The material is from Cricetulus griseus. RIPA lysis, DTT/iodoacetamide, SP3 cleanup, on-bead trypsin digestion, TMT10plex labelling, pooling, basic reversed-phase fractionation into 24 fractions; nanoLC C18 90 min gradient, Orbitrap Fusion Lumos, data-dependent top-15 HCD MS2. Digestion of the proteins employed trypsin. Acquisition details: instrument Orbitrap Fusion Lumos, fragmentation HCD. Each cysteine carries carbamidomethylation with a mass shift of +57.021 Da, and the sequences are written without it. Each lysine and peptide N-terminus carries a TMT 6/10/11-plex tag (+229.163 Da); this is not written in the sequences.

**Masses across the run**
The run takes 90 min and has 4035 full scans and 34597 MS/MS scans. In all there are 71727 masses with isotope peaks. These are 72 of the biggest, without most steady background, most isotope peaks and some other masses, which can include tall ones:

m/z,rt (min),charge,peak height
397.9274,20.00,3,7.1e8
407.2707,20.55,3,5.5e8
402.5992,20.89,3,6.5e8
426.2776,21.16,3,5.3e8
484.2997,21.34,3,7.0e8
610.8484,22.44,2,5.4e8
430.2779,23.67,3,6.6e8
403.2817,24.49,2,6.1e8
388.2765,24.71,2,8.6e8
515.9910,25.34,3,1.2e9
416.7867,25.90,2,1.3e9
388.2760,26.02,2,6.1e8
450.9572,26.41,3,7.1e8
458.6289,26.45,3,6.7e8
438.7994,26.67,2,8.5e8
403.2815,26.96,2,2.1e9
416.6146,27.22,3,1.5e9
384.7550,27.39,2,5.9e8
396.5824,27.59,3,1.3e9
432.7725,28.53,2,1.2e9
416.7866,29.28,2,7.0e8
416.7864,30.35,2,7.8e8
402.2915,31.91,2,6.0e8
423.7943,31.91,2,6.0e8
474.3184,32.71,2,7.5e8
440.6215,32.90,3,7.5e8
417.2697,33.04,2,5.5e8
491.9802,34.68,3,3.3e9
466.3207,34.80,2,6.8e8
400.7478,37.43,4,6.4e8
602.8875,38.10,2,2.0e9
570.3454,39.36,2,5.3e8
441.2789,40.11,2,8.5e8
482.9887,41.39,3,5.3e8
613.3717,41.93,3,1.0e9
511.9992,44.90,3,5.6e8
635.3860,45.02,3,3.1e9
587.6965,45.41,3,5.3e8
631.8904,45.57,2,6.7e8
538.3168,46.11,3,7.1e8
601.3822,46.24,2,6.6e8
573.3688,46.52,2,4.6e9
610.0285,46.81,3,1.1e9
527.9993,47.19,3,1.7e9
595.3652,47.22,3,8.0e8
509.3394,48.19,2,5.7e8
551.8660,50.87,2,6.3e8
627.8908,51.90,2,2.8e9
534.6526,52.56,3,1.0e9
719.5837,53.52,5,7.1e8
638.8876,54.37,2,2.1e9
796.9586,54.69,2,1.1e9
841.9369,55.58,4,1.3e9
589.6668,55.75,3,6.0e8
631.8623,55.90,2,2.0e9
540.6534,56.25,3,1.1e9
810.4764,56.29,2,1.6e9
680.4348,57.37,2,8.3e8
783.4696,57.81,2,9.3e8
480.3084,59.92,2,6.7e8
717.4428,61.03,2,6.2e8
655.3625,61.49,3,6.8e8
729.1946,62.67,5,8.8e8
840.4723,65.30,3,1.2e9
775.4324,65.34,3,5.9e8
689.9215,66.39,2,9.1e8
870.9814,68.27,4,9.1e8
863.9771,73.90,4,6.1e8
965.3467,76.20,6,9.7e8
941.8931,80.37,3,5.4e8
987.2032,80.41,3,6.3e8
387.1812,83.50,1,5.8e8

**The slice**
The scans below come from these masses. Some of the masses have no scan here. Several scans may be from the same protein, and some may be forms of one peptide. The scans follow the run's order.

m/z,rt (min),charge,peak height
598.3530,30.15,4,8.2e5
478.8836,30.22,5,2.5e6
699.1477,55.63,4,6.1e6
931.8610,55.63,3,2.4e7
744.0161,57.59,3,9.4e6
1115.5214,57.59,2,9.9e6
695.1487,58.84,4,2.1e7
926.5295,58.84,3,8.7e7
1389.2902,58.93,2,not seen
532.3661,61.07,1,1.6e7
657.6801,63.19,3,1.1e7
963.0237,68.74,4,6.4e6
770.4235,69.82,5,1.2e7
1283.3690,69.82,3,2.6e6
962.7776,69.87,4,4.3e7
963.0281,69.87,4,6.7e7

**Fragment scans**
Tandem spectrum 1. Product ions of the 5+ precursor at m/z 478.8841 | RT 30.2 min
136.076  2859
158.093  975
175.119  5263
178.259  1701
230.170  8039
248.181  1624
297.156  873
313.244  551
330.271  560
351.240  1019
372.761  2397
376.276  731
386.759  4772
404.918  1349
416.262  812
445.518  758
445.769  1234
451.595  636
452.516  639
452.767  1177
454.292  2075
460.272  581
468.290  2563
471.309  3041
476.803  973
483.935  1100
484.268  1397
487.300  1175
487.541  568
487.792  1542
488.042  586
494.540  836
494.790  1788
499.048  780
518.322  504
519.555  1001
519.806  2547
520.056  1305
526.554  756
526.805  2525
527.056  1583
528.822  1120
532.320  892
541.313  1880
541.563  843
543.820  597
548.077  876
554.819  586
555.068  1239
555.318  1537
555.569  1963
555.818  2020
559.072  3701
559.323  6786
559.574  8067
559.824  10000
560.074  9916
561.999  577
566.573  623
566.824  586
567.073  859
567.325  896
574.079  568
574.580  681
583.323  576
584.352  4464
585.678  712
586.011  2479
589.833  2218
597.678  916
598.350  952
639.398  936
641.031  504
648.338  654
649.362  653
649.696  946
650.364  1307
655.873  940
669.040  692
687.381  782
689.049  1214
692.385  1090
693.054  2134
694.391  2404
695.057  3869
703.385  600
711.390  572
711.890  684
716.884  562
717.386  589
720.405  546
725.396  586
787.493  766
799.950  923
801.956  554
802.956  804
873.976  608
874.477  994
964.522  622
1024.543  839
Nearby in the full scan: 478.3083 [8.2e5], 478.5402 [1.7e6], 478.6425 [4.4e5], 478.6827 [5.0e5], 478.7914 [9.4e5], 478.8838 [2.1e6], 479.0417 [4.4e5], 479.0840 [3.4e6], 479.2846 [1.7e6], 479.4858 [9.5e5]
Rank 1: GKGAYQDRDKPAQIR
Confidence: 99%
From: T-complex protein 1 subunit delta (Cct4, A0A8C2MDL6)
Explained peaks: 175.119 is y1 | 416.262 is y3 | 487.300 is y4 | 584.352 is y5 | 471.309 is y6^2+ | 528.822 is y7^2+ | 404.918 is y8^3+ | 873.976 is y13^2+ | 351.240 is b3^2+ | 386.759 is b4^2+ | 468.290 is b5^2+ | 532.320 is b6^2+ | 589.833 is b7^2+ | 725.396 is b9^2+ | 483.935 is b9^3+ | 158.093 is y1-17 | 567.325 is y5-17 | 655.873 is y9-17^2+ | 716.884 is b9-17^2+ | 598.350 is p^4+ | 297.156 is int PAQ | 136.076 is imm Y | 230.170 is intact tag | 484.268 is b9^3+ 13C | 717.386 is b9-17^2+ 13C | 874.477 is y13^2+ 13C

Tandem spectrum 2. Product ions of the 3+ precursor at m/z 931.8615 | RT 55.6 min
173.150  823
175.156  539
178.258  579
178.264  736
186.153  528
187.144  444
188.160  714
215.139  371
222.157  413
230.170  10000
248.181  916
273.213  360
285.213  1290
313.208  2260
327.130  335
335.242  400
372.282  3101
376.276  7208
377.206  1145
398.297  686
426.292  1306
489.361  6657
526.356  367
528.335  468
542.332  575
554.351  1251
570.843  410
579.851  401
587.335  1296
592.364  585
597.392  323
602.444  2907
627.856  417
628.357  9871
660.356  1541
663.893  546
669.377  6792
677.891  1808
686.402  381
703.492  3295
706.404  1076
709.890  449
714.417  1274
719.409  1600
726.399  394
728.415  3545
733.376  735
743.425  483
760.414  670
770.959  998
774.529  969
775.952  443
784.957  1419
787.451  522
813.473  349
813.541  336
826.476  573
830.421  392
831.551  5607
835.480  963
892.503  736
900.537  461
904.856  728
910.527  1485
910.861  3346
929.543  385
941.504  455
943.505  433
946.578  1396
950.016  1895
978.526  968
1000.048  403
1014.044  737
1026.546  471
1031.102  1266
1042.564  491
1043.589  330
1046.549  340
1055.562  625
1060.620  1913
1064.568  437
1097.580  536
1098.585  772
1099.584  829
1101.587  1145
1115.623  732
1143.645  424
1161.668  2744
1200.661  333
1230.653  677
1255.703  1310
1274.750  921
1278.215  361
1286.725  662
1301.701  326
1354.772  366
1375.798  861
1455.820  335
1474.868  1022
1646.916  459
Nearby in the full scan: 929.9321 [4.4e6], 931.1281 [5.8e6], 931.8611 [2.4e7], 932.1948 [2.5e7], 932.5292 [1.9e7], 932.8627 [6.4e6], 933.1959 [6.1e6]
Rank 1: M[Oxidation]IQDGKGDVTITNDGATILK
Confidence: 99%
From: T-complex protein 1 subunit delta (Cct4, A0A8C2MDL6)
Explained peaks: 376.276 is y1 | 489.361 is y2 | 602.444 is y3 | 703.492 is y4 | 774.529 is y5 | 831.551 is y6 | 946.578 is y7 | 1060.620 is y8 | 1161.668 is y9 | 1274.750 is y10 | 1375.798 is y11 | 1474.868 is y12 | 1646.916 is y14 | 1031.102 is y16^2+ | 377.206 is b1 | 733.376 is b4 | 660.356 is b8^2+ | 709.890 is b9^2+ | 760.414 is b10^2+ | 813.541 is y6-18 | 929.543 is y7-17 | 1043.589 is y8-17 | 426.292 is b2-64 | 554.351 is b3-64 | 669.377 is b4-64 | 726.399 is b5-64 | 1255.703 is b8-64 | 1301.701 is b8-18 | 1354.772 is b9-64 | 1455.820 is b10-64 | 910.527 is p-64^3+ | 587.335 is int DGKG | 230.170 is intact tag | 910.861 is p-64^3+ 13C

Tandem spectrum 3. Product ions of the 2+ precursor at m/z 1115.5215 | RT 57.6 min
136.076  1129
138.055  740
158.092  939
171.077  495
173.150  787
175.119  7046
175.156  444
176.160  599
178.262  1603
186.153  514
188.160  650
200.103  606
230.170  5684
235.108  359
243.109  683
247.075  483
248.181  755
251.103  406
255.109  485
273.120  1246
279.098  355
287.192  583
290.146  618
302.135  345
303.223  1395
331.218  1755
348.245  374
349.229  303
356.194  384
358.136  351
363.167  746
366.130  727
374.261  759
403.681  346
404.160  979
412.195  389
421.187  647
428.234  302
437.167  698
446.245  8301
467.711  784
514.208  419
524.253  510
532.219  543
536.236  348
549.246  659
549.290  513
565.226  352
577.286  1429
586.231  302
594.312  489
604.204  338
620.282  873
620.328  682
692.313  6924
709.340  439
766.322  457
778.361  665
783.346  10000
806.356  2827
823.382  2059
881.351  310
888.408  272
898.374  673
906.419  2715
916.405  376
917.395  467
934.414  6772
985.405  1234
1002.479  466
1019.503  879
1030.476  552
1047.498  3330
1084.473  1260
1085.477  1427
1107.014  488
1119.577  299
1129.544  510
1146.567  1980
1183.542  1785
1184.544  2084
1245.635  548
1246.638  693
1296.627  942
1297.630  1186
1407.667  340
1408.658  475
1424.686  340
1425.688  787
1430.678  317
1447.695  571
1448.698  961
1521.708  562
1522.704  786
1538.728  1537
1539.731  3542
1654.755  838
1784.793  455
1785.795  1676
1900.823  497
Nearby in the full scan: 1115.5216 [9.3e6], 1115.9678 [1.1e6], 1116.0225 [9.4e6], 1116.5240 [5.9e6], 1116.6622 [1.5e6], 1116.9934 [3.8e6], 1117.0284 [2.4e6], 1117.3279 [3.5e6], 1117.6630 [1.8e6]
Rank 1: TDMDNQIVVSDYAQMDR
Confidence: 99%
From: T-complex protein 1 subunit delta (Cct4, A0A8C2MDL6)
Explained peaks: 175.119 is y1 | 290.146 is y2 | 421.187 is y3 | 549.246 is y4 | 620.282 is y5 | 783.346 is y6 | 898.374 is y7 | 985.405 is y8 | 1084.473 is y9 | 1183.542 is y10 | 1296.627 is y11 | 1424.686 is y12 | 1538.728 is y13 | 1784.793 is y15 | 331.218 is b1 | 446.245 is b2 | 577.286 is b3 | 692.313 is b4 | 806.356 is b5 | 934.414 is b6 | 1047.498 is b7 | 1146.567 is b8 | 1245.635 is b9 | 1447.695 is b11 | 158.092 is y1-17 | 273.120 is y2-17 | 404.160 is y3-17 | 532.219 is y4-17 | 766.322 is y6-17 | 881.351 is y7-17 | 1407.667 is y12-17 | 1521.708 is y13-17 | 428.234 is b2-18 | 916.405 is b6-18 | 917.395 is b6-17 | 1030.476 is b7-17 | 1129.544 is b8-17 | 1430.678 is b11-17 | 303.223 is a1 | 549.290 is a3 | 778.361 is a5 | 906.419 is a6 | 1019.503 is a7 | 1107.014 is p-17^2+ | 200.103 is int AQ | 235.108 is int YA | 243.109 is int NQ | 247.075 is int DM | 251.103 is int DY-28 | 279.098 is int DY | 302.135 is int VSD | 356.194 is int NQI | 358.136 is int DNQ | 363.167 is int YAQ | 366.130 is int SDY | 437.167 is int SDYA | 136.076 is imm Y | 230.170 is intact tag | 1085.477 is y9 13C | 1184.544 is y10 13C | 1246.638 is b9 13C | 1297.630 is y11 13C | 1448.698 is b11 13C | 1522.704 is y13-17 13C

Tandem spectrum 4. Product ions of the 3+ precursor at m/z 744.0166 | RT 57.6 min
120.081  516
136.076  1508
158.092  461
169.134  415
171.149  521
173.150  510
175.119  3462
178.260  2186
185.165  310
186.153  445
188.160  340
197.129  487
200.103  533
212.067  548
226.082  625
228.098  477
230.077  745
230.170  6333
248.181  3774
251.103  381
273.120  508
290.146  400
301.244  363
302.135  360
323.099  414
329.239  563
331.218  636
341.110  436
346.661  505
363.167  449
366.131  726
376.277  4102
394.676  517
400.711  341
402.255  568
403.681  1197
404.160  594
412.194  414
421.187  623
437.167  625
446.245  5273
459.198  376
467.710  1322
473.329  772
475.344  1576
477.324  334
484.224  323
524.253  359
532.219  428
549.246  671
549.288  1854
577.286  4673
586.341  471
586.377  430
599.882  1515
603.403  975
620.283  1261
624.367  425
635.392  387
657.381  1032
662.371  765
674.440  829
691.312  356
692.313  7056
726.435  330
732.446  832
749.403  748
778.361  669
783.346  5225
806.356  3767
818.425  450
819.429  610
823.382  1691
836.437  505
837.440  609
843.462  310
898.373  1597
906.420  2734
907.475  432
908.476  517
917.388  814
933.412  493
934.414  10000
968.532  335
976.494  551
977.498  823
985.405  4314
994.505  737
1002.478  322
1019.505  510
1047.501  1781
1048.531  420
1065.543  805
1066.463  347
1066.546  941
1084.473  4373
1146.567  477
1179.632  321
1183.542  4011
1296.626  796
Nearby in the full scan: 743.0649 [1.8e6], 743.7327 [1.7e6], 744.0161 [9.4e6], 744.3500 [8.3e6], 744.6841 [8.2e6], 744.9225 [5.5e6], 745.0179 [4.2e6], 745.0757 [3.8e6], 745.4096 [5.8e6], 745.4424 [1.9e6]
Same neutral mass as scan 3, at another charge and at about the same time. Shared peaks include scan 3's y4, y5, y6, y7, y8, y9, y10 and y11.
Rank 1: TDMDNQIVVSDYAQMDR
Confidence: 99%
From: T-complex protein 1 subunit delta (Cct4, A0A8C2MDL6)
Explained peaks: 175.119 is y1 | 290.146 is y2 | 421.187 is y3 | 549.246 is y4 | 620.283 is y5 | 783.346 is y6 | 898.373 is y7 | 985.405 is y8 | 1084.473 is y9 | 1183.542 is y10 | 1296.626 is y11 | 331.218 is b1 | 446.245 is b2 | 577.286 is b3 | 692.313 is b4 | 806.356 is b5 | 934.414 is b6 | 1047.501 is b7 | 1146.567 is b8 | 158.092 is y1-17 | 273.120 is y2-17 | 404.160 is y3-17 | 532.219 is y4-17 | 302.135 is y5-17^2+ | 1066.463 is y9-18 | 917.388 is b6-17 | 549.288 is a3 | 778.361 is a5 | 906.420 is a6 | 1019.505 is a7 | 200.103 is int AQ | 230.077 is int DN | 363.167 is int YAQ | 366.131 is int SDY | 437.167 is int SDYA | 136.076 is imm Y | 230.170 is intact tag

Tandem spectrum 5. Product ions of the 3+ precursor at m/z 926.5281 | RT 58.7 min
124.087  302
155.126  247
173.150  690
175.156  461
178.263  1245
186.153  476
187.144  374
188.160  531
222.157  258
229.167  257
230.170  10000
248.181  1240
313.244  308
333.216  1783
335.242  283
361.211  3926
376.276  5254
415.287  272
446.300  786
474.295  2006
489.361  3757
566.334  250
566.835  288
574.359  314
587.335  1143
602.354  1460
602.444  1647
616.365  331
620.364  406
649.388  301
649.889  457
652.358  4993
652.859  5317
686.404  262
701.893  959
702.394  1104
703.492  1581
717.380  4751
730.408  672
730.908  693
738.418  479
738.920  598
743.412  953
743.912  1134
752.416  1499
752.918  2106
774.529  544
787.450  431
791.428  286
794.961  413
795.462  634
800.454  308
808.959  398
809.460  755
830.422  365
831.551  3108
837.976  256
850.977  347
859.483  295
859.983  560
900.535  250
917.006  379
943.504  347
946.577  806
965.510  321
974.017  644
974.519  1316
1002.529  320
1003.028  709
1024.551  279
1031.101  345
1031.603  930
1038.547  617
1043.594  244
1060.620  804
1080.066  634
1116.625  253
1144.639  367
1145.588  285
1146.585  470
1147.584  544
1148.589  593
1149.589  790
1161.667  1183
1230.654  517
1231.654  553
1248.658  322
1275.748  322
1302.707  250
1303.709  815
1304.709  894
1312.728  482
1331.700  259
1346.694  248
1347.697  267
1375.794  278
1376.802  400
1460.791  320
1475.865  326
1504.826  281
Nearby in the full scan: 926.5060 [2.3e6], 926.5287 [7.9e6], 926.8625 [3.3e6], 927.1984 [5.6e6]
Against scan 2, the neutral mass is about 16.00 Da lighter. Shared peaks include that scan's y4, y5, y6, y7, y8, y9, y11 and y16^2+. Moved by the same mass, divided by the ion's charge: scan 2's b1 to 361.211, b4 to 717.380, b8^2+ to 652.358, b9^2+ to 701.893, b10^2+ to 752.416.
Rank 1: MIQDGKGDVTITNDGATILK
Confidence: 99%
From: T-complex protein 1 subunit delta (Cct4, A0A8C2MDL6)
Explained peaks: 376.276 is y1 | 489.361 is y2 | 602.444 is y3 | 703.492 is y4 | 774.529 is y5 | 831.551 is y6 | 946.577 is y7 | 1060.620 is y8 | 1161.667 is y9 | 1375.794 is y11 | 1031.101 is y16^2+ | 361.211 is b1 | 474.295 is b2 | 602.354 is b3 | 717.380 is b4 | 566.334 is b6^2+ | 1303.709 is b8 | 652.358 is b8^2+ | 701.893 is b9^2+ | 752.416 is b10^2+ | 808.959 is b11^2+ | 859.483 is b12^2+ | 974.017 is b14^2+ | 1002.529 is b15^2+ | 1043.594 is y8-17 | 1144.639 is y9-17 | 743.412 is b10-18^2+ | 965.510 is b14-17^2+ | 1080.066 is b17-17^2+ | 333.216 is a1 | 446.300 is a2 | 574.359 is a3 | 415.287 is int GK | 587.335 is int DGKG | 230.170 is intact tag | 566.835 is b6^2+ 13C | 652.859 is b8^2+ 13C | 702.394 is b9^2+ 13C | 743.912 is b10-18^2+ 13C | 752.918 is b10^2+ 13C | 809.460 is b11^2+ 13C | 859.983 is b12^2+ 13C | 974.519 is b14^2+ 13C | 1003.028 is b15^2+ 13C | 1304.709 is b8 13C | 1376.802 is y11 13C

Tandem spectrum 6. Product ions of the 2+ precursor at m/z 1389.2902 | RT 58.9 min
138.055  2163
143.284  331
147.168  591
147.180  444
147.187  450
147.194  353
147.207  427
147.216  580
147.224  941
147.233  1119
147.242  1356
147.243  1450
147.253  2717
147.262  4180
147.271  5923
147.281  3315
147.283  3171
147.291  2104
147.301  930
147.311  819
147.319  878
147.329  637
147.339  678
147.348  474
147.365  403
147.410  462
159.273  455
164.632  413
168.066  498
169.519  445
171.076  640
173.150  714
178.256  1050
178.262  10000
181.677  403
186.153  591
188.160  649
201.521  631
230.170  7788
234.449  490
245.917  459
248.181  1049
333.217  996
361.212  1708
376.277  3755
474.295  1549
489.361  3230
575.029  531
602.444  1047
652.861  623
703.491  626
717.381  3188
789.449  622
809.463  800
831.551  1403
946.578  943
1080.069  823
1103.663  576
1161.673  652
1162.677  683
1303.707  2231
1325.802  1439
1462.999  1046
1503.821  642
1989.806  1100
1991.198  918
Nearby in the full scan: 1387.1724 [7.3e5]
The same neutral mass as scan 5, at another charge and at about the same time. Recurring here: scan 5's b8, y1, y2, y3, y4, y6, y7 and y9.
Rank 1: MIQDGKGDVTITNDGATILK
Confidence: 99%
From: T-complex protein 1 subunit delta (Cct4, A0A8C2MDL6)
Explained peaks: 376.277 is y1 | 489.361 is y2 | 602.444 is y3 | 703.491 is y4 | 831.551 is y6 | 946.578 is y7 | 1161.673 is y9 | 361.212 is b1 | 474.295 is b2 | 717.381 is b4 | 1303.707 is b8 | 1503.821 is b10 | 333.217 is a1 | 230.170 is intact tag | 1162.677 is y9 13C

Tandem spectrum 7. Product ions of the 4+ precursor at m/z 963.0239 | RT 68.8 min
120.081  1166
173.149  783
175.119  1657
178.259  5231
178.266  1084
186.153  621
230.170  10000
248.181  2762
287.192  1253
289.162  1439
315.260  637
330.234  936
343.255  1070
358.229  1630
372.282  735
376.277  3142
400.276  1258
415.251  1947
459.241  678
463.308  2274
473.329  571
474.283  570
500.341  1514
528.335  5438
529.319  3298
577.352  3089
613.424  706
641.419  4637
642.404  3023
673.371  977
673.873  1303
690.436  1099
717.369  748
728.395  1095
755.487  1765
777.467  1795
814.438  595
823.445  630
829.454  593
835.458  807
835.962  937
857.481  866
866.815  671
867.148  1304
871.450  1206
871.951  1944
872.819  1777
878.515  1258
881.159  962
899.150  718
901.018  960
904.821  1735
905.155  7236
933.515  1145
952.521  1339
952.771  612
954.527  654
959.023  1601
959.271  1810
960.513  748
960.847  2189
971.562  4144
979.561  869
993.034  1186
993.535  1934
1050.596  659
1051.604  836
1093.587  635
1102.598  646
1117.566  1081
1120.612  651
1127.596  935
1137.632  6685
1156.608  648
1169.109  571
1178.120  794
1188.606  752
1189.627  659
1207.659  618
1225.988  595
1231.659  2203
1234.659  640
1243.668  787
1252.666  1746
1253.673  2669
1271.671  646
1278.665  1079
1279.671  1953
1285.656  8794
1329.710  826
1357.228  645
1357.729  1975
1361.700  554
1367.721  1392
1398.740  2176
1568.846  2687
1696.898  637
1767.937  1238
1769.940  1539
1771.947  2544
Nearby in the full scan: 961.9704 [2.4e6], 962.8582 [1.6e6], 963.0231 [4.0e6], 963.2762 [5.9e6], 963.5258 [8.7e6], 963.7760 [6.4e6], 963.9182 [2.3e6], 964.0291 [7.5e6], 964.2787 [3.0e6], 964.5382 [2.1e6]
Rank 1: GLEILTDMSRPVQLSDRETLLN[Deamidated]SATTSLNSK
Confidence: 85%
From: T-complex protein 1 subunit delta (Cct4, A0A8C2MDL6)
Explained peaks: 376.277 is y1 | 463.308 is y2 | 577.352 is y3 | 690.436 is y4 | 777.467 is y5 | 878.515 is y6 | 979.561 is y7 | 1050.596 is y8 | 1137.632 is y9 | 1252.666 is y10 | 287.192 is b1 | 400.276 is b2 | 529.319 is b3 | 642.404 is b4 | 755.487 is b5 | 971.562 is b7 | 1102.598 is b8 | 1189.627 is b9 | 673.371 is b10^2+ | 835.458 is b13^2+ | 993.034 is b16^2+ | 904.821 is b22^3+ | 1120.612 is y9-17 | 1234.659 is y10-18 | 1243.668 is y21-18^2+ | 372.282 is a2 | 230.170 is intact tag | 673.873 is b10^2+ 13C | 835.962 is b13^2+ 13C | 993.535 is b16^2+ 13C | 1051.604 is y8 13C | 1253.673 is y10 13C

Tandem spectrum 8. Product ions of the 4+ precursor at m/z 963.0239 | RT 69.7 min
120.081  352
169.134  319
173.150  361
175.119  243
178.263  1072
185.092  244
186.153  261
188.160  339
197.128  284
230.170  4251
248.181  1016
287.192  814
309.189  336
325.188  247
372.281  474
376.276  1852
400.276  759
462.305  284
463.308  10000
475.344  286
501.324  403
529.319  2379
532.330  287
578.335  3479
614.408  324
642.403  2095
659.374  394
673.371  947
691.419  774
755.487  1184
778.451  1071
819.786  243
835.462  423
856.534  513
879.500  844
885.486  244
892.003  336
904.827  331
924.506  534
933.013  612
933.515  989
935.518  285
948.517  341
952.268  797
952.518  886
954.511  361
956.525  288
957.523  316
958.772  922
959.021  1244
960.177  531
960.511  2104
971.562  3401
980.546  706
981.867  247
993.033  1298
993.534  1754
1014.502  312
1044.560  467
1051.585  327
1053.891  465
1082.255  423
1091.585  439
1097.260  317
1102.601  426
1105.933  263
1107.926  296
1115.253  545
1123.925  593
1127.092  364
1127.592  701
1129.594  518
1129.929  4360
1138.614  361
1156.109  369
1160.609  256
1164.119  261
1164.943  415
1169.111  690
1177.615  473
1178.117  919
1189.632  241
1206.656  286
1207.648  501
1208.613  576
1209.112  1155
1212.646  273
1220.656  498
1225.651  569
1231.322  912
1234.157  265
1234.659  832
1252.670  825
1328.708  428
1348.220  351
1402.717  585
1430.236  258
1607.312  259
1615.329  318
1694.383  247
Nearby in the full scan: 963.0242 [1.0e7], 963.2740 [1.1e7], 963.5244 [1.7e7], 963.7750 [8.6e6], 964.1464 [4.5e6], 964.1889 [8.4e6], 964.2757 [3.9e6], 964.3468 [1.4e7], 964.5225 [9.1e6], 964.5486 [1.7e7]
The same precursor as scan 7. A modification may sit on another residue here, which would move the fragments between the two sites. Recurring here: scan 7's b8, b9, b10^2+, b13^2+, b16^2+, y1, y2 and y10.
Rank 1: GLEILTDMSRPVQLSDRETLLNSATTSLN[Deamidated]SK
Confidence: 99%
From: T-complex protein 1 subunit delta (Cct4, A0A8C2MDL6)
Explained peaks: 376.276 is y1 | 463.308 is y2 | 578.335 is y3 | 691.419 is y4 | 778.451 is y5 | 879.500 is y6 | 980.546 is y7 | 1051.585 is y8 | 1138.614 is y9 | 1252.670 is y10 | 933.013 is y15^2+ | 960.177 is y24^3+ | 287.192 is b1 | 400.276 is b2 | 529.319 is b3 | 642.403 is b4 | 755.487 is b5 | 856.534 is b6 | 971.562 is b7 | 1102.601 is b8 | 1189.632 is b9 | 673.371 is b10^2+ | 835.462 is b13^2+ | 892.003 is b14^2+ | 935.518 is b15^2+ | 993.033 is b16^2+ | 1129.594 is b29^3+ | 1234.659 is y10-18 | 924.506 is y15-17^2+ | 1328.708 is b10-17 | 1127.092 is b18-17^2+ | 1177.615 is b19-17^2+ | 1234.157 is b20-17^2+ | 372.281 is a2 | 501.324 is a3 | 614.408 is a4 | 958.772 is p-17^4+ | 169.134 is int PV-28 | 197.128 is int PV | 325.188 is int PVQ | 230.170 is intact tag | 933.515 is y15^2+ 13C | 959.021 is p-17^4+ 13C | 993.534 is b16^2+ 13C | 1127.592 is b18-17^2+ 13C | 1178.117 is b19-17^2+ 13C

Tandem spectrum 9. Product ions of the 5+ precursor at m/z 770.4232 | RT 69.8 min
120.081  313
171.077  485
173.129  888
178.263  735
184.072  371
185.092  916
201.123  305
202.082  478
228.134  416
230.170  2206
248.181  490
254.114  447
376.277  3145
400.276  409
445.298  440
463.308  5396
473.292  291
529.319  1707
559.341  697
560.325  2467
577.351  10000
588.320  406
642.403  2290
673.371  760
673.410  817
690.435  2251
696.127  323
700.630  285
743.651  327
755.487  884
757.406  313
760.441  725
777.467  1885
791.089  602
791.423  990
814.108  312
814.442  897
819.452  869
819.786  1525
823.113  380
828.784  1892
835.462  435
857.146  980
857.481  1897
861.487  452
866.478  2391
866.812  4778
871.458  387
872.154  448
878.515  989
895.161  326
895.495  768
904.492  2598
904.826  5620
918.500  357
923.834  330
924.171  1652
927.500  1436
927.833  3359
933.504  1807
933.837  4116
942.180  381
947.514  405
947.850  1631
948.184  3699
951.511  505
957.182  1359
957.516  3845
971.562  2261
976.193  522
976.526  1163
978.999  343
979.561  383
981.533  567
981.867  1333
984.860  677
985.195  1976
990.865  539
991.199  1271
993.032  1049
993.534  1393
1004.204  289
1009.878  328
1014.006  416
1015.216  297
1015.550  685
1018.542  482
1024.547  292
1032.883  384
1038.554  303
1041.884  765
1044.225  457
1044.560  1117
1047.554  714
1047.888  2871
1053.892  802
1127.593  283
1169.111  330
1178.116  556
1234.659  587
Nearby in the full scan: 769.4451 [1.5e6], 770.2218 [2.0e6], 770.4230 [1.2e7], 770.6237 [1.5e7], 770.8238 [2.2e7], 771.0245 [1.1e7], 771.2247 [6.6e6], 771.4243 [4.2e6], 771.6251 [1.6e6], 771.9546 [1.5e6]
Relative to scan 7, the neutral mass is about 0.99 Da lighter. Recurring here: scan 7's b16^2+, y1, y2, y3, y4, y5, y6 and y7. Shifted by that mass, divided by the ion's charge: scan 7's b22^3+ to 904.492.
Rank 1: GLEILTDMSRPVQLSDRETLLNSATTSLNSK
Confidence: 99%
From: T-complex protein 1 subunit delta (Cct4, A0A8C2MDL6)
Explained peaks: 376.277 is y1 | 463.308 is y2 | 577.351 is y3 | 690.435 is y4 | 777.467 is y5 | 878.515 is y6 | 979.561 is y7 | 400.276 is b2 | 529.319 is b3 | 642.403 is b4 | 755.487 is b5 | 971.562 is b7 | 673.371 is b10^2+ | 835.462 is b13^2+ | 993.032 is b16^2+ | 757.406 is b18^3+ | 791.089 is b19^3+ | 828.784 is b20^3+ | 866.478 is b21^3+ | 904.492 is b22^3+ | 933.504 is b23^3+ | 957.182 is b24^3+ | 990.865 is b25^3+ | 1024.547 is b26^3+ | 445.298 is y2-18 | 559.341 is y3-18 | 560.325 is y3-17 | 673.410 is y4-17 | 760.441 is y5-17 | 861.487 is y6-17 | 1234.659 is y10-17 | 173.129 is int LS-28 | 184.072 is int NS-18 | 201.123 is int LS | 202.082 is int NS | 228.134 is int VQ | 230.170 is intact tag | 791.423 is b19^3+ 13C | 866.812 is b21^3+ 13C | 904.826 is b22^3+ 13C | 933.837 is b23^3+ 13C | 957.516 is b24^3+ 13C | 991.199 is b25^3+ 13C | 993.534 is b16^2+ 13C

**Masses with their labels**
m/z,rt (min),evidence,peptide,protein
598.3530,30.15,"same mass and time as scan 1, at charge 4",GKGAYQDRDKPAQIR,Cct4
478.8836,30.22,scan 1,GKGAYQDRDKPAQIR,Cct4
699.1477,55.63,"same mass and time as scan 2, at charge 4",M[Oxidation]IQDGKGDVTITNDGATILK,Cct4
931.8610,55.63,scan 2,M[Oxidation]IQDGKGDVTITNDGATILK,Cct4
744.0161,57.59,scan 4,TDMDNQIVVSDYAQMDR,Cct4
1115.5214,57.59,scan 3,TDMDNQIVVSDYAQMDR,Cct4
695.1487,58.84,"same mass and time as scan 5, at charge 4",MIQDGKGDVTITNDGATILK,Cct4
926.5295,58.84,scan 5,MIQDGKGDVTITNDGATILK,Cct4
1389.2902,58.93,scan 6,MIQDGKGDVTITNDGATILK,Cct4
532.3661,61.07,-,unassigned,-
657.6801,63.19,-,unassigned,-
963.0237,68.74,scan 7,GLEILTDMSRPVQLSDRETLLN[Deamidated]SATTSLNSK,Cct4
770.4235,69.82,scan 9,GLEILTDMSRPVQLSDRETLLNSATTSLNSK,Cct4
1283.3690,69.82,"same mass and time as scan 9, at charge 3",GLEILTDMSRPVQLSDRETLLNSATTSLNSK,Cct4
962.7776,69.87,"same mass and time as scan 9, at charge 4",GLEILTDMSRPVQLSDRETLLNSATTSLNSK,Cct4
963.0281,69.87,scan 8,GLEILTDMSRPVQLSDRETLLNSATTSLN[Deamidated]SK,Cct4

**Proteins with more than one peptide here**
- Scans 1, 2, 3, 4, 5, 6, 7, 8 and 9: 4 peptides of T-complex protein 1 subunit delta (Cct4, A0A8C2MDL6). These scans cover residues 20-34, 60-79, 144-174 and 258-274 of its 539 residues.